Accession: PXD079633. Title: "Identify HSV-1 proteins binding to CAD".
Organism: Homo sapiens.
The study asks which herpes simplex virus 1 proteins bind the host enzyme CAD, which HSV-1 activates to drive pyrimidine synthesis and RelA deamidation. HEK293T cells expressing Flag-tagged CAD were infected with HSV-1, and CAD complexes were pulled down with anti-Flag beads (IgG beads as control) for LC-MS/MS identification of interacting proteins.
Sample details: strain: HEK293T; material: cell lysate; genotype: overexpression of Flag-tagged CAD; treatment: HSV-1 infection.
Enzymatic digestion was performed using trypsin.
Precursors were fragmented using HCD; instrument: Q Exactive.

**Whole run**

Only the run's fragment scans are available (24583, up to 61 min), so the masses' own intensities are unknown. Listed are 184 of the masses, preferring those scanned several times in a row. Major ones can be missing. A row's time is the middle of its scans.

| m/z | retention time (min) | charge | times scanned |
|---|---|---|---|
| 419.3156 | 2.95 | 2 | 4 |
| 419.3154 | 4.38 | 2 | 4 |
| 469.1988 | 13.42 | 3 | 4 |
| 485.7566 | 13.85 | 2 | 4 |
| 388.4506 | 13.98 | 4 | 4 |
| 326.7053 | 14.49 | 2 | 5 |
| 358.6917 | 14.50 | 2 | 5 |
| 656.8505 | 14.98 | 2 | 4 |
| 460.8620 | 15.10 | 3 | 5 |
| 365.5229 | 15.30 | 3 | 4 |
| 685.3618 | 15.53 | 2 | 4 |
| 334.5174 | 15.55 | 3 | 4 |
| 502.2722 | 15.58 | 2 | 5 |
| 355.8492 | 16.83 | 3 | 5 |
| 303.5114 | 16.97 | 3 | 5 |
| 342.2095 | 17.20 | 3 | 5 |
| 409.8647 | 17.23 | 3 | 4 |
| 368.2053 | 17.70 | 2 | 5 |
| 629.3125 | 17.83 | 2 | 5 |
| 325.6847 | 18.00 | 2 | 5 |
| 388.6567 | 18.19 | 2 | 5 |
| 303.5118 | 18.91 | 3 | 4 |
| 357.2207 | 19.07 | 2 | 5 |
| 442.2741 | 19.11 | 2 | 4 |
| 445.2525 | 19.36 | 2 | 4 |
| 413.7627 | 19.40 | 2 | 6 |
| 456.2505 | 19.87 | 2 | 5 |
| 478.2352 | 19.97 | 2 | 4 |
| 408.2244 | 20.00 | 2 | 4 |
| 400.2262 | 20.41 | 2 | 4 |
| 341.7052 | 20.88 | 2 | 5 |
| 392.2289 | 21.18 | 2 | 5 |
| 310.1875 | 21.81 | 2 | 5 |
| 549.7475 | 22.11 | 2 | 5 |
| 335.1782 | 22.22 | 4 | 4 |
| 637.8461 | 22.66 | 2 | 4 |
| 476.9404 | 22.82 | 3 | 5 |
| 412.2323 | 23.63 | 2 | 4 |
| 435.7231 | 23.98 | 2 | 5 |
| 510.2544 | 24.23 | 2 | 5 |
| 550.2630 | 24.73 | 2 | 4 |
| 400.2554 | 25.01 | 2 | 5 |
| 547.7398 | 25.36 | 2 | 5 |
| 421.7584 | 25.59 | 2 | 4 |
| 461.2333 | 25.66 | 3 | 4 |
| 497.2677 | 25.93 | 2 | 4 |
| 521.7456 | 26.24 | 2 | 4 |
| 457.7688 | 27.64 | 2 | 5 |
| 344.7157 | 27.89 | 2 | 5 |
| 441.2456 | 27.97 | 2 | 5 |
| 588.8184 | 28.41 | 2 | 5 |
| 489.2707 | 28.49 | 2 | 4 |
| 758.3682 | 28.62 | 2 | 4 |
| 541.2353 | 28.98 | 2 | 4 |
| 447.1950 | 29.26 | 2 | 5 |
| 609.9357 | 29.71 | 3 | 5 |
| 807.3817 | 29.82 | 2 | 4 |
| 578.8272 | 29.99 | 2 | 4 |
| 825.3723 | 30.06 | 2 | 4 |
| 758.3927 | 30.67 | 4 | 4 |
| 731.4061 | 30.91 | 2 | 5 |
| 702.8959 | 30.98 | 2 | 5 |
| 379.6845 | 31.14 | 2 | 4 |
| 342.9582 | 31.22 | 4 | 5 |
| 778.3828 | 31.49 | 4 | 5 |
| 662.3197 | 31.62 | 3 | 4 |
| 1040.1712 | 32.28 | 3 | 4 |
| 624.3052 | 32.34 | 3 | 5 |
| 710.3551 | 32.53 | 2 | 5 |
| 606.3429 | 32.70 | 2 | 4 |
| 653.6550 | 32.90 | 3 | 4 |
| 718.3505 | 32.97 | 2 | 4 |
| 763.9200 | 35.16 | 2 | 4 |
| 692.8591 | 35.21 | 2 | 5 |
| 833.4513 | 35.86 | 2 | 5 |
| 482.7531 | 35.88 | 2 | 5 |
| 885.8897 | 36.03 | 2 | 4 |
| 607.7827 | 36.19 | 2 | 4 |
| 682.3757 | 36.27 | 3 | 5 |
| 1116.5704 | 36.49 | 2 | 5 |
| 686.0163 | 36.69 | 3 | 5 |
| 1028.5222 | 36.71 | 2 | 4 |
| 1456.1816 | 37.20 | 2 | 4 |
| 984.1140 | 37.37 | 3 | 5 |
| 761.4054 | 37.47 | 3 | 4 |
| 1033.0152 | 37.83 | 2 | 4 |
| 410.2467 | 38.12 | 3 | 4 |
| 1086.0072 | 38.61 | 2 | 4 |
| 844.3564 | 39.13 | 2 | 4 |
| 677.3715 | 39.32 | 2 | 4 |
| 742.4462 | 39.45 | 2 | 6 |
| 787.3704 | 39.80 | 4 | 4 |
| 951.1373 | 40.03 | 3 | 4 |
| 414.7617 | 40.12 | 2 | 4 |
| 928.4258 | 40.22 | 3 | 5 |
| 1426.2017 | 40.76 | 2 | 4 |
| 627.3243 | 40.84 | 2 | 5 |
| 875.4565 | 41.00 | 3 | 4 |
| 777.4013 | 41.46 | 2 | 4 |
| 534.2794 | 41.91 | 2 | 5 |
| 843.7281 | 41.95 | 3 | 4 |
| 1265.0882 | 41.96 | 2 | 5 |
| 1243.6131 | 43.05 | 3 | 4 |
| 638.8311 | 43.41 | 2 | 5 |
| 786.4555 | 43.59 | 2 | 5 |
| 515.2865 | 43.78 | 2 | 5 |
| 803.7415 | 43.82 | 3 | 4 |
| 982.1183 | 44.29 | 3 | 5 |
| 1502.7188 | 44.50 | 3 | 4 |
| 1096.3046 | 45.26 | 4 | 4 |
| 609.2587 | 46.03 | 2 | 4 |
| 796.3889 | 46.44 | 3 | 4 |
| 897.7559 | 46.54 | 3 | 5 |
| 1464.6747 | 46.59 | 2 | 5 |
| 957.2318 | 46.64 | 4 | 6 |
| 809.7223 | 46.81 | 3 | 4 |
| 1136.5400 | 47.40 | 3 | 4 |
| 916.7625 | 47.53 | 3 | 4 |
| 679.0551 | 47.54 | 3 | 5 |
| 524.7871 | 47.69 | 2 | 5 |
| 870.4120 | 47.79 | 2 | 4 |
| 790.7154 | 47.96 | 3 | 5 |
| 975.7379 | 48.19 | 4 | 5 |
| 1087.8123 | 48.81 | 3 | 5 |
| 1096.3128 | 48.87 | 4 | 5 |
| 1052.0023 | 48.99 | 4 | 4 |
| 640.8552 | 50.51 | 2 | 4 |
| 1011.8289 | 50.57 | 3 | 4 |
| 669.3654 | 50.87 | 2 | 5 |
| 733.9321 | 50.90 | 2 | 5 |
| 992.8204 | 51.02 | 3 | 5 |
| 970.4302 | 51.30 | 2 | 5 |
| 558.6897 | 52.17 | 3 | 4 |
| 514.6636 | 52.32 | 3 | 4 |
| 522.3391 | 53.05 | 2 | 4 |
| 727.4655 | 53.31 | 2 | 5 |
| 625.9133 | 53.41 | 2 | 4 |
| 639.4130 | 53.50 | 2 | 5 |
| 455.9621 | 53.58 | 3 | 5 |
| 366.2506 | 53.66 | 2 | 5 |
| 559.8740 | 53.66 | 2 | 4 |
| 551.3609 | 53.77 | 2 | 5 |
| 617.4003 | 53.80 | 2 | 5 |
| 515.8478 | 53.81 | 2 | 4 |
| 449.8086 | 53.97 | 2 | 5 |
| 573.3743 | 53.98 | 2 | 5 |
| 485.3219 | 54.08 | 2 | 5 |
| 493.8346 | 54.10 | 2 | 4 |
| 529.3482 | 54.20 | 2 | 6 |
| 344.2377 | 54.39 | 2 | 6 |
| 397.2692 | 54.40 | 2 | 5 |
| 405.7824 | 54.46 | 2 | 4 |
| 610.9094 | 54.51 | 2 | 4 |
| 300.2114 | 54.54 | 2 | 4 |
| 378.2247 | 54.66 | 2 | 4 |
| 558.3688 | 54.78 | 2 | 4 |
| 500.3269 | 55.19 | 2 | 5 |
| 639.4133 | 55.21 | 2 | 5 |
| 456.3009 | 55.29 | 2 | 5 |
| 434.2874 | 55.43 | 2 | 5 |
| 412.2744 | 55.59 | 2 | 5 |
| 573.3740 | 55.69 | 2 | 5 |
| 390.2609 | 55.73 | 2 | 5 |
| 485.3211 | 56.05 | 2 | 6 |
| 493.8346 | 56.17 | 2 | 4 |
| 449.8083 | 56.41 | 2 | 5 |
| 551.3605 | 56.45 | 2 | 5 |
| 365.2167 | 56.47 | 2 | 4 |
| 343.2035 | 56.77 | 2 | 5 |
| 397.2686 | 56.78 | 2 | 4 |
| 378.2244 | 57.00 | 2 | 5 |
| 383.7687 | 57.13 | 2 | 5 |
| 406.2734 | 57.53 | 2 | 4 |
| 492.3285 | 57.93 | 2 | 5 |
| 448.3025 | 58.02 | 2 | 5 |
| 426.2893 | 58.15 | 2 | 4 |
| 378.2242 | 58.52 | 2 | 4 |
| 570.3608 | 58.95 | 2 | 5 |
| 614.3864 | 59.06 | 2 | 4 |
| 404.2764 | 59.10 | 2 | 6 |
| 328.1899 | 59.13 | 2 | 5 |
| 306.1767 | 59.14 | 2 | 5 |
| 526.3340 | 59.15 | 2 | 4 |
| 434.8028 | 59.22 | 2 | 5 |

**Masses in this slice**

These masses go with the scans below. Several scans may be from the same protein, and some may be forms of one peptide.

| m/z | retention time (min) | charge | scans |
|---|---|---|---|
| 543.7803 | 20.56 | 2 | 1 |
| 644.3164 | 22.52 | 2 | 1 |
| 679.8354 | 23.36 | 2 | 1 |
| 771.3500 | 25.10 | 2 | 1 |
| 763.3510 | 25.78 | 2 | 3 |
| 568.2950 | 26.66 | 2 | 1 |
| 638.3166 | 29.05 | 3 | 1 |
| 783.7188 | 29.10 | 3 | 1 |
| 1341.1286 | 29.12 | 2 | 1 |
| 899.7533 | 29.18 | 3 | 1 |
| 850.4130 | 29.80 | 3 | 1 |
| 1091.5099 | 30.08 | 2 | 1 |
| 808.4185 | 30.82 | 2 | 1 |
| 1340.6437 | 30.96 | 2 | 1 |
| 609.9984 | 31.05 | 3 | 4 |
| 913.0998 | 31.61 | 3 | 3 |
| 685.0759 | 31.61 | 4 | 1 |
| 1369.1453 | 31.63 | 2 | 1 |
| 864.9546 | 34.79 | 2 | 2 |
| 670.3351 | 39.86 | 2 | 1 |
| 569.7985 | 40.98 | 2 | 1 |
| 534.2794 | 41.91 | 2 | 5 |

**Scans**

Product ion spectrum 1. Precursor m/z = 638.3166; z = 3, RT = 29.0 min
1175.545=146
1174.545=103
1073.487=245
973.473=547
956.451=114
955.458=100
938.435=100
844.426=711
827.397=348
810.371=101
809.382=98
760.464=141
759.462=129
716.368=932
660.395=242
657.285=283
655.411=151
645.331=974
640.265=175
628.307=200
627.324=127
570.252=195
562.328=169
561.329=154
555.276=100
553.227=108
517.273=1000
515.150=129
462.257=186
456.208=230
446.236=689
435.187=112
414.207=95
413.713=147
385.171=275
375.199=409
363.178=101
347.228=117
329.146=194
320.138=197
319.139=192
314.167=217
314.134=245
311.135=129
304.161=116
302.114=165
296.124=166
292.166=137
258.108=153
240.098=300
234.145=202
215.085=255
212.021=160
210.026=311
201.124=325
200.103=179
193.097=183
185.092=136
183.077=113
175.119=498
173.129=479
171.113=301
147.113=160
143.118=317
Top candidate: VAPSEAANSLEQAQAAAER (99%)
Peak identities: [(143.118, "a2+"), (171.113, "b2+"), (173.129, "SL-CO internal"), (175.119, "y1+"), (185.092, "PS internal"), (200.103, "QA internal"), (201.124, "SL internal"), (240.098, "EQ-H2O internal"), (258.108, "EQ internal"), (296.124, "PSE-H2O internal"), (304.161, "y2+"), (311.135, "EQA-H2O internal"), (314.134, "PSE internal"), (314.167, "y6-H2O++"), (329.146, "EQA internal"), (375.199, "y3+"), (385.171, "APSE internal"), (413.713, "y8-H2O++"), (414.207, "y8-NH3++"), (446.236, "y4+"), (456.208, "PSEAA internal"), (517.273, "y5+"), (555.276, "b6+"), (570.252, "PSEAAN internal"), (627.324, "y6-H2O+"), (628.307, "y6-NH3+"), (645.331, "y6+"), (716.368, "y7+"), (809.382, "b9-H2O+"), (827.397, "b9+"), (844.426, "y8+"), (955.458, "y9-H2O+"), (956.451, "y9-NH3+"), (973.473, "y9+")]

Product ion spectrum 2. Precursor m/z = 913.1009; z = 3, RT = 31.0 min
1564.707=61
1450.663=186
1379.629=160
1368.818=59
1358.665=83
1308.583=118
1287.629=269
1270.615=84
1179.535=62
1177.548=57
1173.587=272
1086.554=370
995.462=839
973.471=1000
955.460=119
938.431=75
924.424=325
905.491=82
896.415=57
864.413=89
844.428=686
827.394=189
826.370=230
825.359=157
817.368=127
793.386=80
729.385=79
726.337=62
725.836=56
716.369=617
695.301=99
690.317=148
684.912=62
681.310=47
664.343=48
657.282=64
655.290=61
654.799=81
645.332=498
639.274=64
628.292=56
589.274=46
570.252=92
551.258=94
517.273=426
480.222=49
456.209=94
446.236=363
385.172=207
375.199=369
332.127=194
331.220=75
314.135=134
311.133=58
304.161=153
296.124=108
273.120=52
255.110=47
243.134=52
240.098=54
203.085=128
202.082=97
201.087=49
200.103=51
Relative to scan 1, the neutral mass is about 824.35 Da heavier. Recurring here: scan 1's y2+, y3+, y4+, y5+, y6+, y7+, y8+ and y9+. Moved by the same mass: scan 1's b2+ to 995.462 (b9+ here), b6+ to 1379.629 (b13+ here).
Top candidate: MAEIGEH[Carbamidomethyl]VAPSEAANSLEQAQAAAER (55%); else MAEIGE[Carbamidomethyl]HVAPSEAANSLEQAQAAAER (15%)
Peak identities, taking the likeliest candidate: [(200.103, "QA internal"), (201.087, "AE internal"), (202.082, "NS internal"), (203.085, "b2+"), (243.134, "EI internal"), (255.110, "ANS-H2O internal"), (273.120, "ANS internal"), (296.124, "PSE-H2O internal"), (304.161, "y2+"), (314.135, "PSE internal"), (332.127, "b3+"), (375.199, "y3+"), (385.172, "APSE internal"), (446.236, "y4+"), (456.209, "PSEAA internal"), (480.222, "GEH[Carbamidomethyl]V internal"), (517.273, "y5+"), (570.252, "PSEAAN internal"), (645.332, "y6+"), (654.799, "b12++"), (681.310, "b13-H2O++"), (690.317, "b13++"), (716.369, "y7+"), (725.836, "b14++"), (726.337, "b14++ isotope"), (817.368, "b16-H2O++"), (825.359, "b7+"), (826.370, "b16++"), (827.394, "y8-NH3+"), (844.428, "y8+"), (924.424, "b8+"), (938.431, "b18-H2O++"), (955.460, "y9-H2O+"), (973.471, "y9+"), (995.462, "b9+"), (1086.554, "y10+"), (1173.587, "y11+"), (1287.629, "y12+"), (1308.583, "b12+"), (1358.665, "y13+"), (1379.629, "b13+"), (1450.663, "b14+"), (1564.707, "b15+")]

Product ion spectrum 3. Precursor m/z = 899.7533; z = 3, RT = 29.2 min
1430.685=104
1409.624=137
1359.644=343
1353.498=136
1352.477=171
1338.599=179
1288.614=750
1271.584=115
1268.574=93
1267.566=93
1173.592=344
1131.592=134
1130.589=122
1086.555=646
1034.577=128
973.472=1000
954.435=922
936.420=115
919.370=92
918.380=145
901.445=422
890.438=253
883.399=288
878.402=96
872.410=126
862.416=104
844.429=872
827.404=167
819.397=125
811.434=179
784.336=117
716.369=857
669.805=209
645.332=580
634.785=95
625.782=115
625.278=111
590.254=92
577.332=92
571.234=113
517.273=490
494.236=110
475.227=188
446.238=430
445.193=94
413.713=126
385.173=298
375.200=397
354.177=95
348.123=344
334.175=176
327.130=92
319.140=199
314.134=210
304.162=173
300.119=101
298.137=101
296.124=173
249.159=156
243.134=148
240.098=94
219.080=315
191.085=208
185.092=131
Against scan 1, the neutral mass is about 784.31 Da heavier. Recurring here: scan 1's y2+, y3+, y4+, y5+, y6+, y7+, y8+ and y9+.
Top candidate: M[Oxidation]AEIGEHVAPSEAAN[Deamidated]SLEQAQAAAER (99%)
Peak identities: [(185.092, "PS internal"), (191.085, "a2+"), (219.080, "b2+"), (243.134, "EI internal"), (296.124, "PSE-H2O internal"), (304.162, "y2+"), (314.134, "PSE internal"), (348.123, "b3+"), (375.200, "y3+"), (385.173, "APSE internal"), (413.713, "y8-H2O++"), (445.193, "N[Deamidated]SLE internal"), (446.238, "y4+"), (517.273, "y5+"), (571.234, "PSEAAN[Deamidated] internal"), (625.278, "b12-H2O++"), (625.782, "b12-H2O++ isotope"), (645.332, "y6+"), (669.805, "b13++"), (716.369, "y7+"), (784.336, "b7+"), (819.397, "b8-CH4SO+"), (827.404, "y8-NH3+"), (844.429, "y8+"), (872.410, "y17++"), (883.399, "b8+"), (890.438, "b9-CH4SO+"), (936.420, "b9-H2O+"), (954.435, "b9+"), (973.472, "y9+"), (1086.555, "y10+"), (1173.592, "y11+"), (1267.566, "b12+"), (1268.574, "b12+ isotope"), (1271.584, "y12-NH3+"), (1288.614, "y12+"), (1338.599, "b13+"), (1359.644, "y13+"), (1430.685, "y14+")]

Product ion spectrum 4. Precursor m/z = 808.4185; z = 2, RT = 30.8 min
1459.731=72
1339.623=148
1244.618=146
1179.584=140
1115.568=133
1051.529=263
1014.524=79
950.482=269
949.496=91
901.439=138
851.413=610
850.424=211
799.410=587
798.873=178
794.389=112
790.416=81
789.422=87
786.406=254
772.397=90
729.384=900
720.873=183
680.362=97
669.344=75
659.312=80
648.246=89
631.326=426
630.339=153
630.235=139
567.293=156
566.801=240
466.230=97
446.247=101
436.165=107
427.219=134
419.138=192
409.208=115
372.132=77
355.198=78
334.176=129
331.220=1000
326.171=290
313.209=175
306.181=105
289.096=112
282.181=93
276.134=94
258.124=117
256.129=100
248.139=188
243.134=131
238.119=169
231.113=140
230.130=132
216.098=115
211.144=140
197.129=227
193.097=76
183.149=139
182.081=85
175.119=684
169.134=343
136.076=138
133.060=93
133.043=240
Top candidate: GTPVETIELTEDRR (99%)
Peak identities: [(169.134, "PV-CO internal"), (175.119, "y1+"), (197.129, "PV internal"), (238.119, "b3-H2O+"), (243.134, "IE internal"), (256.129, "b3+"), (313.209, "y2-H2O+"), (326.171, "PVE internal"), (331.220, "y2+"), (355.198, "b4+"), (427.219, "TPVE internal"), (446.247, "y3+"), (466.230, "b5-H2O+"), (566.801, "y9++"), (631.326, "y10++"), (659.312, "y5-NH3+"), (669.344, "PVETIE internal"), (680.362, "b7-H2O+"), (720.873, "y12-NH3++"), (729.384, "y12++"), (772.397, "y6-NH3+"), (789.422, "y6+"), (799.410, "precursor-H2O++"), (901.439, "y7-NH3+"), (1014.524, "y8-NH3+"), (1115.568, "y9-NH3+"), (1244.618, "y10-NH3+")]

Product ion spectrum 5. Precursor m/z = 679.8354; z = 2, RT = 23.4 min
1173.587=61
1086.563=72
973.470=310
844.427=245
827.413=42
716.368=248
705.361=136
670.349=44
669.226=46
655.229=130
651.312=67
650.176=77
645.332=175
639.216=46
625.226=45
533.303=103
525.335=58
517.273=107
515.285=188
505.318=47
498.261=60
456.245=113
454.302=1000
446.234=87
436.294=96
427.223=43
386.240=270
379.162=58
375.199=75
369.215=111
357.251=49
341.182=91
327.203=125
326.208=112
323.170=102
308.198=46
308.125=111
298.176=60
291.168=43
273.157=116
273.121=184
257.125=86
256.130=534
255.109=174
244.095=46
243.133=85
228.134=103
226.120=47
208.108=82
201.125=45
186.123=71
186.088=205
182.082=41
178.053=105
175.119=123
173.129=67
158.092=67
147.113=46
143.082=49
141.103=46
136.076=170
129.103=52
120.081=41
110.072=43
Against scan 1, the neutral mass is about 554.27 Da lighter. The peaks in common include that scan's y1+, y3+, y4+, y5+, y6+, y7+, y8+ and y9+. Moved by the same mass: scan 1's b9+ to 273.121 (b3+ here).
Top candidate: ANSLEQAQAAAER (99%)
Peak identities: [(158.092, "a2+"), (175.119, "y1+"), (186.088, "b2+"), (255.109, "b3-H2O+"), (273.121, "b3+"), (323.170, "y6++"), (375.199, "y3+"), (446.234, "y4+"), (517.273, "y5+"), (645.332, "y6+"), (716.368, "y7+"), (844.427, "y8+"), (973.470, "y9+"), (1086.563, "y10+"), (1173.587, "y11+")]

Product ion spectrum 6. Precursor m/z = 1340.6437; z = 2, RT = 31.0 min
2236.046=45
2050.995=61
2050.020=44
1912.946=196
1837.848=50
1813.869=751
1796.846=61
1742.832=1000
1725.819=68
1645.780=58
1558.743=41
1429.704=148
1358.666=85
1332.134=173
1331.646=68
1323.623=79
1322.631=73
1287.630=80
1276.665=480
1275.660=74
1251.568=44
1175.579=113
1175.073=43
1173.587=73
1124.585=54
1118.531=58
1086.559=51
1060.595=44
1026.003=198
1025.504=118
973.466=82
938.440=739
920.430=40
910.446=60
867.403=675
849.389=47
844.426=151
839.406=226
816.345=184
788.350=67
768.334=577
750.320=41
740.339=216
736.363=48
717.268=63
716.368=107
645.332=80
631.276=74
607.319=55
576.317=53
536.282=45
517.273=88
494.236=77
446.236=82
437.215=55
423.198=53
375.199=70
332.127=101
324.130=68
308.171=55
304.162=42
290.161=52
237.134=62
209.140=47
Against scan 1, the neutral mass is about 767.34 Da heavier. Recurring here: that scan's y2+, y3+, y4+, y5+, y6+, y7+, y8+ and y9+. Shifted by that mass: that scan's b2+ to 938.440 (b9+ here).
Top candidate: MAEIGEHVAPSEAANSLEQAQAAAER (90%)
Peak identities: [(209.140, "HV-CO internal"), (237.134, "HV internal"), (304.162, "y2+"), (308.171, "HVA internal"), (324.130, "GEH internal"), (332.127, "b3+"), (375.199, "y3+"), (423.198, "GEHV internal"), (437.215, "IGEH internal"), (446.236, "y4+"), (517.273, "y5+"), (631.276, "b6+"), (645.332, "y6+"), (716.368, "y7+"), (740.339, "a7+"), (750.320, "b7-H2O+"), (768.334, "b7+"), (839.406, "a8+"), (844.426, "y8+"), (849.389, "b8-H2O+"), (867.403, "b8+"), (910.446, "a9+"), (920.430, "b9-H2O+"), (938.440, "b9+"), (973.466, "y9+"), (1025.504, "y20++"), (1026.003, "y20++ isotope"), (1086.559, "y10+"), (1118.531, "y22++"), (1173.587, "y11+"), (1175.073, "y23++"), (1175.579, "y23++ isotope"), (1251.568, "b12+"), (1287.630, "y12+"), (1358.666, "y13+"), (1429.704, "y14+"), (1558.743, "y15+"), (1645.780, "y16+"), (1725.819, "y17-NH3+"), (1742.832, "y17+"), (1796.846, "y18-NH3+"), (1813.869, "y18+"), (1912.946, "y19+"), (2236.046, "y22+")]

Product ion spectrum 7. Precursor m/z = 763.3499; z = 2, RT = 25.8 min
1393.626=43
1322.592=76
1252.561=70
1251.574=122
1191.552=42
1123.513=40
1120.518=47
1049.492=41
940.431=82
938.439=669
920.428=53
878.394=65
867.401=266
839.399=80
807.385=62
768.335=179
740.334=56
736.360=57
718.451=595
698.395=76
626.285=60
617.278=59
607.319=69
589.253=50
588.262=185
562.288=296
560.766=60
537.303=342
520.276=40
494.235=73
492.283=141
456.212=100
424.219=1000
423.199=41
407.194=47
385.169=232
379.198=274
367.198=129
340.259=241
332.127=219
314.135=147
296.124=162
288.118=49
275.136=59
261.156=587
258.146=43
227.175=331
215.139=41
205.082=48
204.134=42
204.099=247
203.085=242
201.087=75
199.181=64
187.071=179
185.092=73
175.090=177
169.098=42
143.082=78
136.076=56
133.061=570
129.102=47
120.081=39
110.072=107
Compared with scan 6, this peptide measures about 1154.59 Da lighter. Recurring here: that scan's b3+, b7+, b8+, b9+ and b12+.
Top candidate: MAEIGEHVAPSEAAN (99%)
Peak identities: [(110.072, "H immonium"), (133.061, "y1+"), (175.090, "a2+"), (187.071, "y2-NH3+"), (203.085, "b2+"), (204.099, "y2+"), (275.136, "y3+"), (288.118, "SEA internal"), (296.124, "PSE-H2O internal"), (314.135, "PSE internal"), (332.127, "b3+"), (385.169, "APSE internal"), (423.199, "GEHV internal"), (456.212, "PSEAA internal"), (588.262, "y6+"), (617.278, "b12-H2O++"), (626.285, "b12++"), (768.335, "b7+"), (867.401, "b8+"), (878.394, "y9-NH3+"), (920.428, "b9-H2O+"), (938.439, "b9+"), (1251.574, "b12+"), (1322.592, "b13+"), (1393.626, "b14+")]

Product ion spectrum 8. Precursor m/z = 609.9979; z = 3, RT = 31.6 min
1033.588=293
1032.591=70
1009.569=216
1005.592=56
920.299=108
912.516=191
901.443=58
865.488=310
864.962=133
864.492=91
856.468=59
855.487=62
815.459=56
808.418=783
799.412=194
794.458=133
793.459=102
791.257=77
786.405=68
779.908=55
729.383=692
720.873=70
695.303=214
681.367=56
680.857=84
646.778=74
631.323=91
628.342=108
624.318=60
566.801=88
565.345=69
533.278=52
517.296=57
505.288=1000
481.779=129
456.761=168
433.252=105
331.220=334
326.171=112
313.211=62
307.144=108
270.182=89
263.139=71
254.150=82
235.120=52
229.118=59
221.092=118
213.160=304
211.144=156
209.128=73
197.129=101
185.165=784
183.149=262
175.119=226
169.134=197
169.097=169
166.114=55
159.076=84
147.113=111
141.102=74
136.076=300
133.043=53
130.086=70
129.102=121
Against scan 4, this peptide measures about 212.15 Da heavier. Recurring here: that scan's y1+, y2+, y9++, y10++ and y12++.
Top candidate: VLGTPVETIELTEDRR (99%)
Peak identities: [(166.114, "y2++"), (175.119, "y1+"), (185.165, "a2+"), (213.160, "b2+"), (270.182, "b3+"), (313.211, "y2-H2O+"), (326.171, "PVE internal"), (331.220, "y2+"), (566.801, "y9++"), (631.323, "y10++"), (680.857, "y11++"), (720.873, "y12-NH3++"), (729.383, "y12++"), (779.908, "y13++"), (799.412, "y14-H2O++"), (808.418, "y14++"), (864.962, "y15++"), (901.443, "y7-NH3+")]

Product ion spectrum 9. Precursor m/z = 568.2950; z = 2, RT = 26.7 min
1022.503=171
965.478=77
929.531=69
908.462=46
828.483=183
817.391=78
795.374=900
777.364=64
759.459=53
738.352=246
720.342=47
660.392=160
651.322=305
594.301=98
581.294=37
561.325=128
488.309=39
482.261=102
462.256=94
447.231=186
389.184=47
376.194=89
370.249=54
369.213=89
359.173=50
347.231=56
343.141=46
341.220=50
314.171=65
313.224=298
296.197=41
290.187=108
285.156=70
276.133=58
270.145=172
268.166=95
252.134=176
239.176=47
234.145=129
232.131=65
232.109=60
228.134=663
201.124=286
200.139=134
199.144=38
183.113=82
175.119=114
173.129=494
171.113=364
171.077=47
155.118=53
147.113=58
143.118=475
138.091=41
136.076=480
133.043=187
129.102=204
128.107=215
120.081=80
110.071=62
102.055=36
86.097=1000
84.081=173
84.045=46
Top candidate: LGGLGSGFASNR (99%)
Peak identities: [(86.097, "L/I immonium"), (120.081, "F immonium"), (143.118, "a2+"), (171.113, "b2+"), (175.119, "y1+"), (200.139, "a3+"), (228.134, "b3+"), (276.133, "GFA internal"), (285.156, "GGLG internal"), (313.224, "a4+"), (341.220, "b4+"), (376.194, "y3+"), (389.184, "y8-H2O++"), (447.231, "y4+"), (594.301, "y5+"), (651.322, "y6+"), (720.342, "y7-H2O+"), (738.352, "y7+"), (777.364, "y8-H2O+"), (795.374, "y8+"), (908.462, "y9+"), (965.478, "y10+"), (1022.503, "y11+")]

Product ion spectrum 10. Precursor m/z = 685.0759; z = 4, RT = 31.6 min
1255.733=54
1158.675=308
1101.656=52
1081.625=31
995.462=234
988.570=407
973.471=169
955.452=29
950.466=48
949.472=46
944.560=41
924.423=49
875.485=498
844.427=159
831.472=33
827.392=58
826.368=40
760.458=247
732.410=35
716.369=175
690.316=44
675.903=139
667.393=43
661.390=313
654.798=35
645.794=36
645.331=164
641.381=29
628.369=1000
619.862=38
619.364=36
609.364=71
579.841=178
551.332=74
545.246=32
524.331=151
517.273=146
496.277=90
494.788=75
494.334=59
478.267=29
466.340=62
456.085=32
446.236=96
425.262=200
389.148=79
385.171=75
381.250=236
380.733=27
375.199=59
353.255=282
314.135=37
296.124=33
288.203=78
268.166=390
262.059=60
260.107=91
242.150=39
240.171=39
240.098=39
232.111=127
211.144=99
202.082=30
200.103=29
Compared with scan 6, the neutral mass is about 57.00 Da heavier. Shared peaks include that scan's y3+, y4+, y5+, y6+, y7+, y8+ and y9+. Moved by the same mass: that scan's b8+ to 924.423, b9+ to 995.462.
Top candidate: [Carbamidomethyl]-MAEIGEHVAPSEAANSLEQAQAAAER (60%); else M[Carbamidomethyl]AEIGEHVAPSEAANSLEQAQAAAER (10%)
Peak identities, taking the likeliest candidate: [(232.111, "a2+"), (260.107, "b2+"), (268.166, "VAP internal"), (296.124, "PSE-H2O internal"), (314.135, "PSE internal"), (375.199, "y3+"), (385.171, "APSE internal"), (389.148, "b3+"), (446.236, "y4+"), (517.273, "y5+"), (645.331, "y6+"), (645.794, "b12-H2O++"), (654.798, "b12++"), (690.316, "b13++"), (716.369, "y7+"), (826.368, "b16++"), (844.427, "y8+"), (924.423, "b8+"), (955.452, "y9-H2O+"), (973.471, "y9+"), (995.462, "b9+")]

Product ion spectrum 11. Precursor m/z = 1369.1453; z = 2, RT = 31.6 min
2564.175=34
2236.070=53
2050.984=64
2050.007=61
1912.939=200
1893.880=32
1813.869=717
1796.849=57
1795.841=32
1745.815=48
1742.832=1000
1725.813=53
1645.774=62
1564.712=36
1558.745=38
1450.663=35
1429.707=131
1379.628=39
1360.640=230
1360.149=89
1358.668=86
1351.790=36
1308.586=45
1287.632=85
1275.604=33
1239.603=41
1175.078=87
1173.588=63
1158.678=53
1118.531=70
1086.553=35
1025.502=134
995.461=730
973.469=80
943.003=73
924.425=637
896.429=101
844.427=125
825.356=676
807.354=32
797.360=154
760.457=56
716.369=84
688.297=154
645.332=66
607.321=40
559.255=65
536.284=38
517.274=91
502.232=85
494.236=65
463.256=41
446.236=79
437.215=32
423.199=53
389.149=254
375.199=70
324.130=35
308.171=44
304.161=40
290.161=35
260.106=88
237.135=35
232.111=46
Against scan 6, the neutral mass is about 57.00 Da heavier. Shared peaks include that scan's y16+, y17+, y18+, y19+, y20++, y22+, y22++ and y23++. Shifted by that mass: scan 6's b7+ to 825.356, b8+ to 924.425, b9+ to 995.461, b12+ to 1308.586.
Top candidate: [Carbamidomethyl]-MAEIGEHVAPSEAANSLEQAQAAAER (70%)
Peak identities: [(232.111, "a2+"), (237.135, "HV internal"), (260.106, "b2+"), (304.161, "y2+"), (308.171, "HVA internal"), (324.130, "GEH internal"), (375.199, "y3+"), (389.149, "b3+"), (423.199, "GEHV internal"), (437.215, "IGEH internal"), (446.236, "y4+"), (502.232, "b4+"), (517.274, "y5+"), (559.255, "b5+"), (645.332, "y6+"), (688.297, "b6+"), (716.369, "y7+"), (797.360, "a7+"), (825.356, "b7+"), (844.427, "y8+"), (896.429, "a8+"), (924.425, "b8+"), (973.469, "y9+"), (995.461, "b9+"), (1025.502, "y20++"), (1086.553, "y10+"), (1118.531, "y22++"), (1173.588, "y11+"), (1175.078, "y23++"), (1239.603, "y24++"), (1287.632, "y12+"), (1308.586, "b12+"), (1358.668, "y13+"), (1360.149, "precursor-H2O++"), (1360.640, "precursor-NH3++"), (1379.628, "b13+"), (1429.707, "y14+"), (1450.663, "b14+"), (1558.745, "y15+"), (1564.712, "b15+"), (1645.774, "y16+"), (1725.813, "y17-NH3+"), (1742.832, "y17+"), (1796.849, "y18-NH3+"), (1813.869, "y18+"), (1893.880, "b18+"), (1912.939, "y19+"), (2050.007, "y20+"), (2236.070, "y22+")]

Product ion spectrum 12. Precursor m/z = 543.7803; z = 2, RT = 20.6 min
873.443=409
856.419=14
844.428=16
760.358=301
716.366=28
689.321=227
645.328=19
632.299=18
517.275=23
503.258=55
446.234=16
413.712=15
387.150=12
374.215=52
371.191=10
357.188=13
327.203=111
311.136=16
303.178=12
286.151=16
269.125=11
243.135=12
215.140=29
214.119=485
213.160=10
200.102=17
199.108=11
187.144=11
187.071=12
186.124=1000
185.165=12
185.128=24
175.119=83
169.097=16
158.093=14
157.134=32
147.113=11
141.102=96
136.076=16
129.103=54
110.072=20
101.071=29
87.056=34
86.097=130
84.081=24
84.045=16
Against scan 5, the neutral mass is about 272.11 Da lighter. Recurring here: that scan's y1+, y4+, y5+, y6+, y7+ and y8+.
Top candidate: LEQAQAAAER (90%)
Peak identities: [(84.045, "E-H2O immonium"), (86.097, "L/I immonium"), (101.071, "Q immonium"), (158.093, "y1-NH3+"), (175.119, "y1+"), (215.140, "a2+"), (243.135, "b2+"), (286.151, "y2-H2O+"), (357.188, "y3-H2O+"), (371.191, "b3+"), (413.712, "y8-H2O++"), (446.234, "y4+"), (517.275, "y5+"), (645.328, "y6+"), (716.366, "y7+"), (844.428, "y8+")]

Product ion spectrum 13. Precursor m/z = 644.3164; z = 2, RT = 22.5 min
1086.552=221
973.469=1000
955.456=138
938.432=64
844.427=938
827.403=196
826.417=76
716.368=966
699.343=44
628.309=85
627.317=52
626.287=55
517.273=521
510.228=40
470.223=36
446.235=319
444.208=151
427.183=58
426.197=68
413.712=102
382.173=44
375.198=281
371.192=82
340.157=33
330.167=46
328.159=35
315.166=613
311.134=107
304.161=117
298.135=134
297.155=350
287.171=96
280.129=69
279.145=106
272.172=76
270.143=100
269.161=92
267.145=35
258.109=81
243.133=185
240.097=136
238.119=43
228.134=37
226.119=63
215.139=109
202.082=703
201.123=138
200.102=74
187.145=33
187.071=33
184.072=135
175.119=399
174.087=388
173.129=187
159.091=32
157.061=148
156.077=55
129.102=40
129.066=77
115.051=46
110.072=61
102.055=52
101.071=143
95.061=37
Relative to scan 5, the neutral mass is about 71.04 Da lighter. The peaks in common include scan 5's y1+, y3+, y4+, y5+, y7+, y8+, y9+ and y10+. Moved by the same mass: that scan's b3+ to 202.082 (b2+ here).
Top candidate: NSLEQAQAAAER (99%)
Peak identities: [(101.071, "Q immonium"), (102.055, "E immonium"), (173.129, "SL-CO internal"), (174.087, "a2+"), (175.119, "y1+"), (184.072, "b2-H2O+"), (200.102, "QA internal"), (201.123, "SL internal"), (202.082, "b2+"), (215.139, "LE-CO internal"), (240.097, "EQ-H2O internal"), (243.133, "LE internal"), (258.109, "EQ internal"), (287.171, "a3+"), (297.155, "b3-H2O+"), (304.161, "y2+"), (315.166, "b3+"), (328.159, "QAQ internal"), (330.167, "SLE internal"), (371.192, "LEQ internal"), (375.198, "y3+"), (413.712, "y8-H2O++"), (426.197, "b4-H2O+"), (427.183, "b4-NH3+"), (444.208, "b4+"), (446.235, "y4+"), (517.273, "y5+"), (627.317, "y6-H2O+"), (628.309, "y6-NH3+"), (699.343, "y7-NH3+"), (716.368, "y7+"), (826.417, "y8-H2O+"), (827.403, "y8-NH3+"), (844.427, "y8+"), (955.456, "y9-H2O+"), (973.469, "y9+"), (1086.552, "y10+")]

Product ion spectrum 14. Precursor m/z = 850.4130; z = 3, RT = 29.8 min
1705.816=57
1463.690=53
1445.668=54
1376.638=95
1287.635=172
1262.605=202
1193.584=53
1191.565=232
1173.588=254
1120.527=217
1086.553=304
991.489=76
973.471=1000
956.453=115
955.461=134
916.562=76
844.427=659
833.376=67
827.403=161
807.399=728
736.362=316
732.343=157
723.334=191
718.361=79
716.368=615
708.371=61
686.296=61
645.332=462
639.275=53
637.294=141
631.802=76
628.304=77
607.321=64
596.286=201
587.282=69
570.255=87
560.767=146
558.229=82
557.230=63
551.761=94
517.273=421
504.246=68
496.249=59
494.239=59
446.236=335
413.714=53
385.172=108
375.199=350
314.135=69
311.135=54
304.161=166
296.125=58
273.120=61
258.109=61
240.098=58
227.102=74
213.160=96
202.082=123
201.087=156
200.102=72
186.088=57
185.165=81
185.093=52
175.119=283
Relative to scan 6, this peptide measures about 131.06 Da lighter. The peaks in common include that scan's y5+, y6+, y7+, y8+, y9+, y10+, y11+ and y12+. Moved by the same mass: that scan's b7+ to 637.294 (b6+ here), b8+ to 736.362 (b7+ here), b9+ to 807.399 (b8+ here), b12+ to 1120.527 (b11+ here).
Top candidate: AEIGEHVAPSEAANSLEQAQAAAER (98%)
Peak identities: [(175.119, "y1+"), (185.093, "PS internal"), (186.088, "AN internal"), (200.102, "QA internal"), (201.087, "b2+"), (202.082, "NS internal"), (240.098, "EQ-H2O internal"), (258.109, "EQ internal"), (273.120, "ANS internal"), (296.125, "PSE-H2O internal"), (304.161, "y2+"), (314.135, "PSE internal"), (375.199, "y3+"), (385.172, "APSE internal"), (413.714, "y8-H2O++"), (446.236, "y4+"), (496.249, "b10++"), (517.273, "y5+"), (551.761, "b11-H2O++"), (560.767, "b11++"), (570.255, "PSEAAN internal"), (587.282, "b12-H2O++"), (596.286, "b12++"), (628.304, "y6-NH3+"), (631.802, "b13++"), (637.294, "b6+"), (645.332, "y6+"), (708.371, "a7+"), (716.368, "y7+"), (723.334, "b15-H2O++"), (732.343, "b15++"), (736.362, "b7+"), (807.399, "b8+"), (827.403, "y8-NH3+"), (844.427, "y8+"), (955.461, "y9-H2O+"), (973.471, "y9+"), (991.489, "b10+"), (1086.553, "y10+"), (1120.527, "b11+"), (1173.588, "y11+"), (1191.565, "b12+"), (1262.605, "b13+"), (1287.635, "y12+"), (1376.638, "b14+"), (1445.668, "b15-H2O+"), (1705.816, "b17+")]

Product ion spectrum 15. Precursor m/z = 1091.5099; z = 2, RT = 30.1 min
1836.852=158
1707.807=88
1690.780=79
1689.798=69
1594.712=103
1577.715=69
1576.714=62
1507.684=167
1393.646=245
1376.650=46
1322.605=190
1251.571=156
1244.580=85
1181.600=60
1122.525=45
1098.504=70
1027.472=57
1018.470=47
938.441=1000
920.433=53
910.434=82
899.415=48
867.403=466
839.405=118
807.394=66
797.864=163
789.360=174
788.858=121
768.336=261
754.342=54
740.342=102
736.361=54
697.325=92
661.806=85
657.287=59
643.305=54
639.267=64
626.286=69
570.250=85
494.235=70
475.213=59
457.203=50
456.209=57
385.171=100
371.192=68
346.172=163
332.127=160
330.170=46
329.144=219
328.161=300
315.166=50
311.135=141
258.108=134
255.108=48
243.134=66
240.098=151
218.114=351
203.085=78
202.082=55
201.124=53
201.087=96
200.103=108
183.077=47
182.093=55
Compared with scan 6, the neutral mass is about 498.27 Da lighter. The peaks in common include that scan's b3+, b7+, b8+, b9+ and b12+. Shifted by that mass: that scan's y17+ to 1244.580 (y12+ here).
Top candidate: MAEIGEHVAPSEAANSLEQAQ (99%)
Peak identities: [(200.103, "y2-H2O+"), (201.087, "y2-NH3+"), (201.124, "SL internal"), (202.082, "NS internal"), (203.085, "b2+"), (218.114, "y2+"), (240.098, "EQ-H2O internal"), (243.134, "EI internal"), (258.108, "EQ internal"), (315.166, "NSL internal"), (328.161, "y3-H2O+"), (329.144, "y3-NH3+"), (332.127, "b3+"), (346.172, "y3+"), (371.192, "LEQ internal"), (385.171, "APSE internal"), (456.209, "PSEAA internal"), (457.203, "y4-H2O+"), (475.213, "y4+"), (570.250, "PSEAAN internal"), (626.286, "b12++"), (661.806, "b13++"), (697.325, "b14++"), (740.342, "a7+"), (754.342, "b15++"), (768.336, "b7+"), (788.858, "b16-H2O++"), (789.360, "b16-H2O++ isotope"), (797.864, "b16++"), (839.405, "a8+"), (867.403, "b8+"), (920.433, "b9-H2O+"), (938.441, "b9+"), (1018.470, "b20++"), (1122.525, "b11+"), (1244.580, "y12+"), (1251.571, "b12+"), (1322.605, "b13+"), (1393.646, "b14+"), (1507.684, "b15+"), (1576.714, "b16-H2O+"), (1577.715, "b16-H2O+ isotope"), (1594.712, "b16+"), (1689.798, "b17-H2O+"), (1690.780, "b17-NH3+"), (1707.807, "b17+"), (1836.852, "b18+")]

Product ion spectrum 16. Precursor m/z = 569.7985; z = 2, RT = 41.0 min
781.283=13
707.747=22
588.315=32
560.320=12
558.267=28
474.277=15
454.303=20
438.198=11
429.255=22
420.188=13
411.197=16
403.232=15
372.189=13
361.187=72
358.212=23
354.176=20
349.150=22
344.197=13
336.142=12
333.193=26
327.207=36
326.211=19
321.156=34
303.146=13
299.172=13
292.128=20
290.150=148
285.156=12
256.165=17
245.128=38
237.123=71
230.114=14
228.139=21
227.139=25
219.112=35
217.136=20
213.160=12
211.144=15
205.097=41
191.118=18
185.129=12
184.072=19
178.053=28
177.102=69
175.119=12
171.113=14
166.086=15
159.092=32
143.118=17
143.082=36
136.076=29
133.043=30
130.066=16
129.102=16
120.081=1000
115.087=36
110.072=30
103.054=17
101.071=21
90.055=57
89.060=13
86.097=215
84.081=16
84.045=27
Top candidate: AAFALGGLGSGFA (99%)
Peak identities: [(86.097, "L/I immonium"), (90.055, "y1+"), (115.087, "a2+"), (120.081, "F immonium"), (143.082, "b2+"), (143.118, "LG-CO internal"), (171.113, "LG internal"), (177.102, "GF-CO internal"), (185.129, "AL internal"), (205.097, "GF internal"), (219.112, "y2-H2O+"), (237.123, "y2+"), (285.156, "GGLG internal"), (290.150, "b3+"), (292.128, "SGF internal"), (299.172, "ALGG internal"), (333.193, "a4+"), (349.150, "GSGF internal"), (361.187, "b4+"), (403.232, "AFAL internal"), (420.188, "y5-H2O+"), (438.198, "y5+"), (560.320, "a7+"), (588.315, "b7+")]

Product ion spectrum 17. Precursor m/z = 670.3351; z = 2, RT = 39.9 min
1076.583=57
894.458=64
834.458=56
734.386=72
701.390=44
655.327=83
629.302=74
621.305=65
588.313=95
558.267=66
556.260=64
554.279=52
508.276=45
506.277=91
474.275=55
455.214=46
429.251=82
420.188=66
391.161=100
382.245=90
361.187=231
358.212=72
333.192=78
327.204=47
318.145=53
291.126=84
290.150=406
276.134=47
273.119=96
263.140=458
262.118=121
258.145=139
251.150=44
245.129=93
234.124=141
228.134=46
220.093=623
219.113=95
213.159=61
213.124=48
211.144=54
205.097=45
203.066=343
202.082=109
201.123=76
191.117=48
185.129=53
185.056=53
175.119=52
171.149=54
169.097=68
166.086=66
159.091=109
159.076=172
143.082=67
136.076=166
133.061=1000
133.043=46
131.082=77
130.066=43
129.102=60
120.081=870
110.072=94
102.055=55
Relative to scan 16, the neutral mass is about 201.07 Da heavier. The peaks in common include scan 16's b2+, b3+, b4+ and b7+. Shifted by that mass: that scan's y1+ to 291.126 (y3+ here).
Top candidate: AAFALGGLGSGFASN (99%)
Peak identities: [(120.081, "F immonium"), (131.082, "AS-CO internal"), (133.061, "y1+"), (143.082, "b2+"), (159.076, "AS internal"), (185.129, "AL internal"), (191.117, "AF-CO internal"), (202.082, "y2-H2O+"), (203.066, "y2-NH3+"), (205.097, "GF internal"), (219.113, "AF internal"), (220.093, "y2+"), (228.134, "LGG internal"), (258.145, "LGS internal"), (273.119, "y3-H2O+"), (276.134, "GFA internal"), (290.150, "b3+"), (291.126, "y3+"), (333.192, "a4+"), (361.187, "b4+"), (420.188, "y4-H2O+"), (474.275, "b5+"), (588.313, "b7+")]

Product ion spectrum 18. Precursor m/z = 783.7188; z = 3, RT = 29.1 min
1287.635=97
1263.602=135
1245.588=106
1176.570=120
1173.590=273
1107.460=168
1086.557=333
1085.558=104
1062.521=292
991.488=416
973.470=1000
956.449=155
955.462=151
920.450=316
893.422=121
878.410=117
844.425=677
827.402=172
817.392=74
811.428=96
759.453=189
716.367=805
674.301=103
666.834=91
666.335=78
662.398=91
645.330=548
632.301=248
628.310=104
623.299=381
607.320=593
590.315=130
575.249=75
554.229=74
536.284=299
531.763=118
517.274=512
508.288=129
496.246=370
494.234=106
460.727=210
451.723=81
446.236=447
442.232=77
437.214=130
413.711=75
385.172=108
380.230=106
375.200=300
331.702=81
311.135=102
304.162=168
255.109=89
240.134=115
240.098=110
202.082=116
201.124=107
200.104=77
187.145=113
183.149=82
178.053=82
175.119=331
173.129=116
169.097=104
Against scan 14, this peptide measures about 200.08 Da lighter. The peaks in common include scan 14's y5+, y6+, y7+, y8+, y9+, y10+, y11+ and y12+. Moved by the same mass, divided by the ion's charge: scan 14's b6+ to 437.214 (b4+ here), b7+ to 536.284 (b5+ here), b8+ to 607.320 (b6+ here), b11+ to 920.450 (b9+ here), b11++ to 460.727 (b9++ here).
Top candidate: IGEHVAPSEAANSLEQAQAAAER (99%)
Peak identities: [(169.097, "AP internal"), (173.129, "SL-CO internal"), (175.119, "y1+"), (200.104, "QA internal"), (201.124, "SL internal"), (202.082, "NS internal"), (304.162, "y2+"), (375.200, "y3+"), (385.172, "APSE internal"), (413.711, "y8-H2O++"), (437.214, "b4+"), (442.232, "LEQA internal"), (446.236, "y4+"), (451.723, "b9-H2O++"), (460.727, "b9++"), (496.246, "b10++"), (508.288, "a5+"), (517.274, "y5+"), (531.763, "b11++"), (536.284, "b5+"), (607.320, "b6+"), (623.299, "b13-H2O++"), (628.310, "y6-NH3+"), (632.301, "b13++"), (645.330, "y6+"), (716.367, "y7+"), (817.392, "b16++"), (827.402, "y8-NH3+"), (844.425, "y8+"), (920.450, "b9+"), (955.462, "y9-H2O+"), (956.449, "y9-NH3+"), (973.470, "y9+"), (991.488, "b10+"), (1062.521, "b11+"), (1086.557, "y10+"), (1173.590, "y11+"), (1176.570, "b12+"), (1245.588, "b13-H2O+"), (1263.602, "b13+"), (1287.635, "y12+")]

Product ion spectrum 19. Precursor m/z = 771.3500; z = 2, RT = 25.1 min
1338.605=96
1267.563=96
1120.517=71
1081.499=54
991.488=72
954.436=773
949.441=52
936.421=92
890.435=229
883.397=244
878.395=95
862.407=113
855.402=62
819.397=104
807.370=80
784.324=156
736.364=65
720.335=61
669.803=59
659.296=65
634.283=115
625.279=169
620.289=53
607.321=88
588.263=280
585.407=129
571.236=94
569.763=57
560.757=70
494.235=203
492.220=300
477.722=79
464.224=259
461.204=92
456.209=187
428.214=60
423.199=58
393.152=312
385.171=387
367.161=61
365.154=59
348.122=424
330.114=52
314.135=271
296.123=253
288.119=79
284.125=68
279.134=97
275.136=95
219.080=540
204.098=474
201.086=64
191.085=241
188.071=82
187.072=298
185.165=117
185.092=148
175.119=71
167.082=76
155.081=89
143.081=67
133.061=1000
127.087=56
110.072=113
Compared with scan 7, this peptide measures about 16.00 Da heavier. Recurring here: that scan's y1+, y2+, y3+ and y6+. Shifted by that mass: scan 7's b2+ to 219.080, b3+ to 348.122, b7+ to 784.324, b8+ to 883.397, b9+ to 954.436.
Top candidate: M[Oxidation]AEIGEHVAPSEAAN (99%)
Peak identities: [(110.072, "H immonium"), (133.061, "y1+"), (143.081, "AA internal"), (155.081, "b2-CH4SO+"), (167.082, "PS-H2O internal"), (185.092, "PS internal"), (187.072, "y2-NH3+"), (191.085, "a2+"), (201.086, "AE internal"), (204.098, "y2+"), (219.080, "b2+"), (275.136, "y3+"), (284.125, "b3-CH4SO+"), (288.119, "SEA internal"), (296.123, "PSE-H2O internal"), (314.135, "PSE internal"), (330.114, "b3-H2O+"), (348.122, "b3+"), (385.171, "APSE internal"), (423.199, "GEHV internal"), (456.209, "PSEAA internal"), (461.204, "b4+"), (477.722, "b9++"), (560.757, "b11-H2O++"), (569.763, "b11++"), (571.236, "y6-NH3+"), (588.263, "y6+"), (625.279, "b12-H2O++"), (634.283, "b12++"), (659.296, "y7+"), (669.803, "b13++"), (720.335, "b7-CH4SO+"), (784.324, "b7+"), (819.397, "b8-CH4SO+"), (855.402, "a8+"), (878.395, "y9-NH3+"), (883.397, "b8+"), (890.435, "b9-CH4SO+"), (936.421, "b9-H2O+"), (954.436, "b9+"), (1081.499, "y11+"), (1120.517, "b11-H2O+"), (1267.563, "b12+"), (1338.605, "b13+")]

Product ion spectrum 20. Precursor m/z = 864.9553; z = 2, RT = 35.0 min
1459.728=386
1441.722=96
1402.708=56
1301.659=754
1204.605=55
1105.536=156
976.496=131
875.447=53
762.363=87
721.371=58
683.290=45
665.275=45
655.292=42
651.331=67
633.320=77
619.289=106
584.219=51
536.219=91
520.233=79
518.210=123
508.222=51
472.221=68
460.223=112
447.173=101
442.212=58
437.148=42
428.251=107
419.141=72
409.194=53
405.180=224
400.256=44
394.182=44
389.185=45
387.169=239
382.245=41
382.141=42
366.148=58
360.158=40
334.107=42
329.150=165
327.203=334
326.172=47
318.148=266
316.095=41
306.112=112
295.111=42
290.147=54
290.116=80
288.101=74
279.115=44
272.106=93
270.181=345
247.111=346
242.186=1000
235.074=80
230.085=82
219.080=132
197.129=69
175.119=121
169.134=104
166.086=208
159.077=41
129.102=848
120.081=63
Top candidate: [Carbamidomethyl]-VLGTPVETIELTEDR (55%)
Peak identities: [(129.102, "a1+"), (159.077, "GT internal"), (169.134, "PV-CO internal"), (175.119, "y1+"), (197.129, "PV internal"), (242.186, "a2+"), (270.181, "b2+"), (290.147, "y2+"), (326.172, "PVE internal"), (327.203, "b3+"), (400.256, "a4+"), (428.251, "b4+"), (520.233, "y4+"), (633.320, "y5+"), (651.331, "y11++"), (762.363, "y6+"), (875.447, "y7+"), (976.496, "y8+"), (1105.536, "y9+"), (1204.605, "y10+"), (1301.659, "y11+"), (1402.708, "y12+"), (1441.722, "y13-H2O+"), (1459.728, "y13+")]

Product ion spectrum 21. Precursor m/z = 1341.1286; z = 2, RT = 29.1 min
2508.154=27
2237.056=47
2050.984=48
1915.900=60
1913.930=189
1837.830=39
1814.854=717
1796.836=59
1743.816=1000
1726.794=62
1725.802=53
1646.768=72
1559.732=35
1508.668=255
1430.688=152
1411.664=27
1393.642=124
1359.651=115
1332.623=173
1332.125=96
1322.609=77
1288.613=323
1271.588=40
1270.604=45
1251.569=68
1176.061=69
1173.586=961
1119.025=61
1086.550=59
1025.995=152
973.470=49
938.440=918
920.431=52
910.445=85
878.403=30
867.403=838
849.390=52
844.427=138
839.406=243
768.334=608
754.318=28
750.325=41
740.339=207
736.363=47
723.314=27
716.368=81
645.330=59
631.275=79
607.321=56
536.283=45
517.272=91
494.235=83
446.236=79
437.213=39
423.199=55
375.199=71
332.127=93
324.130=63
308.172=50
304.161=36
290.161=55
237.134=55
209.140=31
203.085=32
Compared with scan 6, the neutral mass is about 0.97 Da heavier. Recurring here: that scan's y4+, y5+, y6+, y7+, y8+, y9+, y10+ and y11+. Shifted by that mass: scan 6's y12+ to 1288.613, y13+ to 1359.651, y14+ to 1430.688, y15+ to 1559.732, y16+ to 1646.768.
Top candidate: MAEIGEHVAPSEAAN[Deamidated]SLEQAQAAAER (99%)
Peak identities: [(203.085, "b2+"), (209.140, "HV-CO internal"), (237.134, "HV internal"), (304.161, "y2+"), (308.172, "HVA internal"), (324.130, "GEH internal"), (332.127, "b3+"), (375.199, "y3+"), (423.199, "GEHV internal"), (437.213, "IGEH internal"), (446.236, "y4+"), (517.272, "y5+"), (631.275, "b6+"), (645.330, "y6+"), (716.368, "y7+"), (740.339, "a7+"), (750.325, "b7-H2O+"), (768.334, "b7+"), (839.406, "a8+"), (844.427, "y8+"), (849.390, "b8-H2O+"), (867.403, "b8+"), (910.445, "a9+"), (920.431, "b9-H2O+"), (938.440, "b9+"), (973.470, "y9+"), (1025.995, "y20++"), (1086.550, "y10+"), (1119.025, "y22++"), (1173.586, "y11+"), (1251.569, "b12+"), (1270.604, "y12-H2O+"), (1271.588, "y12-NH3+"), (1288.613, "y12+"), (1322.609, "b13+"), (1332.125, "precursor-H2O++"), (1332.623, "precursor-NH3++"), (1359.651, "y13+"), (1393.642, "b14+"), (1430.688, "y14+"), (1508.668, "b15+"), (1559.732, "y15+"), (1646.768, "y16+"), (1725.802, "y17-H2O+"), (1726.794, "y17-NH3+"), (1743.816, "y17+"), (1796.836, "y18-H2O+"), (1814.854, "y18+"), (1837.830, "b18+"), (1913.930, "y19+"), (2050.984, "y20+"), (2237.056, "y22+")]

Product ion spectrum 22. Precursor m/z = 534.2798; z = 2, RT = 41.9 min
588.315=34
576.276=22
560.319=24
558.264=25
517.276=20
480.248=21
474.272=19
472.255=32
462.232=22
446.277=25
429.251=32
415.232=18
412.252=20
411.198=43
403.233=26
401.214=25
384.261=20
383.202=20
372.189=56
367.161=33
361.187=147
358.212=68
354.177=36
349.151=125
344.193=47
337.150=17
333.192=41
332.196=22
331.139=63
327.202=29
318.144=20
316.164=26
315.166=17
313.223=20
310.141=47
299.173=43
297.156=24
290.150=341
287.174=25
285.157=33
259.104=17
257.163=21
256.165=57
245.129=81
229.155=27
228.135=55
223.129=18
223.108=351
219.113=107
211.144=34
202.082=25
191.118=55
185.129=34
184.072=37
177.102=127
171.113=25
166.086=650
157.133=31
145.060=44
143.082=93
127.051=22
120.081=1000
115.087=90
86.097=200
Against scan 16, the neutral mass is about 71.04 Da lighter. The peaks in common include that scan's b2+, b3+, b4+ and b7+. Moved by the same mass: scan 16's y2+ to 166.086 (y1+ here), y5+ to 367.161 (y4+ here).
Top candidate: AAFALGGLGSGF (99%)
Peak identities: [(86.097, "L/I immonium"), (115.087, "a2+"), (120.081, "F immonium"), (127.051, "GS-H2O internal"), (143.082, "b2+"), (145.060, "GS internal"), (157.133, "AL-CO internal"), (166.086, "y1+"), (171.113, "LG internal"), (184.072, "GSG-H2O internal"), (185.129, "AL internal"), (191.118, "AF-CO internal"), (202.082, "GSG internal"), (219.113, "AF internal"), (223.108, "y2+"), (228.135, "LGG internal"), (285.157, "GGLG internal"), (290.150, "b3+"), (299.173, "ALGG internal"), (310.141, "y3+"), (315.166, "GLGS internal"), (332.196, "FAL internal"), (333.192, "a4+"), (349.151, "y4-H2O+"), (361.187, "b4+"), (367.161, "y4+"), (403.233, "AFAL internal"), (446.277, "a5+"), (462.232, "y5-H2O+"), (474.272, "b5+"), (480.248, "y5+"), (560.319, "a7+"), (576.276, "y7-H2O+"), (588.315, "b7+")]

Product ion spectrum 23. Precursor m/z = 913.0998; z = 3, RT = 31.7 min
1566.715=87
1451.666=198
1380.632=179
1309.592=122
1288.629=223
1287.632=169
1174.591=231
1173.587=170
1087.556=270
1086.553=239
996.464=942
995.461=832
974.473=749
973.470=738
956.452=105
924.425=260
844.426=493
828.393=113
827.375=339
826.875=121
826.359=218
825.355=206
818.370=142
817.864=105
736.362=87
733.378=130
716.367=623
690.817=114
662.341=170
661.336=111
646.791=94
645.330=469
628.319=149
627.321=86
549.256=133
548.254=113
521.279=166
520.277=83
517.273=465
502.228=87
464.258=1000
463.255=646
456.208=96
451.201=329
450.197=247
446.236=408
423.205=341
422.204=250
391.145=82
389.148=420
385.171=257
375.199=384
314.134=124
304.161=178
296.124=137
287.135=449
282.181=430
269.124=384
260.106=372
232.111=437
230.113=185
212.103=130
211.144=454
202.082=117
Against scan 6, the neutral mass is about 57.00 Da heavier. Shared peaks include that scan's y5+, y6+, y7+, y8+, y9+, y10+, y11+ and y12+. Shifted by that mass: scan 6's b7+ to 825.355, b8+ to 924.425, b9+ to 995.461.
Top candidate: [Carbamidomethyl]-MAEIGEHVAPSEAANSLEQAQAAAER (65%); else M[Carbamidomethyl]AEIGEHVAPSEAANSLEQAQAAAER (5%)
Peak identities, taking the likeliest candidate: [(202.082, "NS internal"), (232.111, "a2+"), (260.106, "b2+"), (287.135, "y2-NH3+"), (296.124, "PSE-H2O internal"), (304.161, "y2+"), (314.134, "PSE internal"), (375.199, "y3+"), (385.171, "APSE internal"), (389.148, "b3+"), (446.236, "y4+"), (456.208, "PSEAA internal"), (502.228, "b4+"), (517.273, "y5+"), (627.321, "y6-H2O+"), (645.330, "y6+"), (716.367, "y7+"), (817.864, "b16-NH3++"), (818.370, "b16-NH3++ isotope"), (825.355, "b7+"), (826.359, "b7+ isotope"), (844.426, "y8+"), (924.425, "b8+"), (973.470, "y9+"), (974.473, "y9+ isotope"), (995.461, "b9+"), (996.464, "b9+ isotope"), (1086.553, "y10+"), (1087.556, "y10+ isotope"), (1173.587, "y11+"), (1174.591, "y11+ isotope"), (1287.632, "y12+"), (1288.629, "y12+ isotope")]

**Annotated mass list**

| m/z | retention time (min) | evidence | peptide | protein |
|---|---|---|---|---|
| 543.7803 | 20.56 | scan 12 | LEQAQAAAER | CAD |
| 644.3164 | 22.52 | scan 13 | NSLEQAQAAAER | CAD |
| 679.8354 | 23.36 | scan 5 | ANSLEQAQAAAER | CAD |
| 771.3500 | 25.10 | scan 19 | M[Oxidation]AEIGEHVAPSEAAN | CAD |
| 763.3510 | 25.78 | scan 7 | MAEIGEHVAPSEAAN | CAD |
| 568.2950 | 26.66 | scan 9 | LGGLGSGFASNR | CAD |
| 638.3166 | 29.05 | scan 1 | VAPSEAANSLEQAQAAAER | CAD |
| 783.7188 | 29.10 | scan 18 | IGEHVAPSEAANSLEQAQAAAER | CAD |
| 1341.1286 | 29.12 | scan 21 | MAEIGEHVAPSEAAN[Deamidated]SLEQAQAAAER | CAD |
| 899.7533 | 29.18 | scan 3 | M[Oxidation]AEIGEHVAPSEAAN[Deamidated]SLEQAQAAAER | CAD |
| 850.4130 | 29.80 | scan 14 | AEIGEHVAPSEAANSLEQAQAAAER | CAD |
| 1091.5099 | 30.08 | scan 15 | MAEIGEHVAPSEAANSLEQAQ | CAD |
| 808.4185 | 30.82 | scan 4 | GTPVETIELTEDRR | CAD |
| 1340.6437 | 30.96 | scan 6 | MAEIGEHVAPSEAANSLEQAQAAAER | CAD |
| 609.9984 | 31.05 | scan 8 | VLGTPVETIELTEDRR | CAD |
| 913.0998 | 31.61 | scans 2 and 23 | [Carbamidomethyl]-MAEIGEHVAPSEAANSLEQAQAAAER (uncertain) | CAD, if the peptide is right |
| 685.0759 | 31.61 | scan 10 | [Carbamidomethyl]-MAEIGEHVAPSEAANSLEQAQAAAER (uncertain) | CAD, if the peptide is right |
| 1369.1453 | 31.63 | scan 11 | [Carbamidomethyl]-MAEIGEHVAPSEAANSLEQAQAAAER (uncertain) | CAD, if the peptide is right |
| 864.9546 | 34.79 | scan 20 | [Carbamidomethyl]-VLGTPVETIELTEDR (uncertain) | CAD, if the peptide is right |
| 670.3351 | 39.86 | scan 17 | AAFALGGLGSGFASN | CAD |
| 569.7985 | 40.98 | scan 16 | AAFALGGLGSGFA | CAD |
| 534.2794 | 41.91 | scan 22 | AAFALGGLGSGF | CAD |

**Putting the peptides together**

- Scans 1, 3, 4, 5, 6, 7, 8, 9, 12, 13, 14, 15, 16, 17, 18, 19, 21 and 22: 15 peptides of Multifunctional protein CAD (CAD, P27708). These scans cover residues 501-516, 522-547 and 556-571 of its 2225 residues. Scans 2, 10, 11, 20 and 23 may belong here too.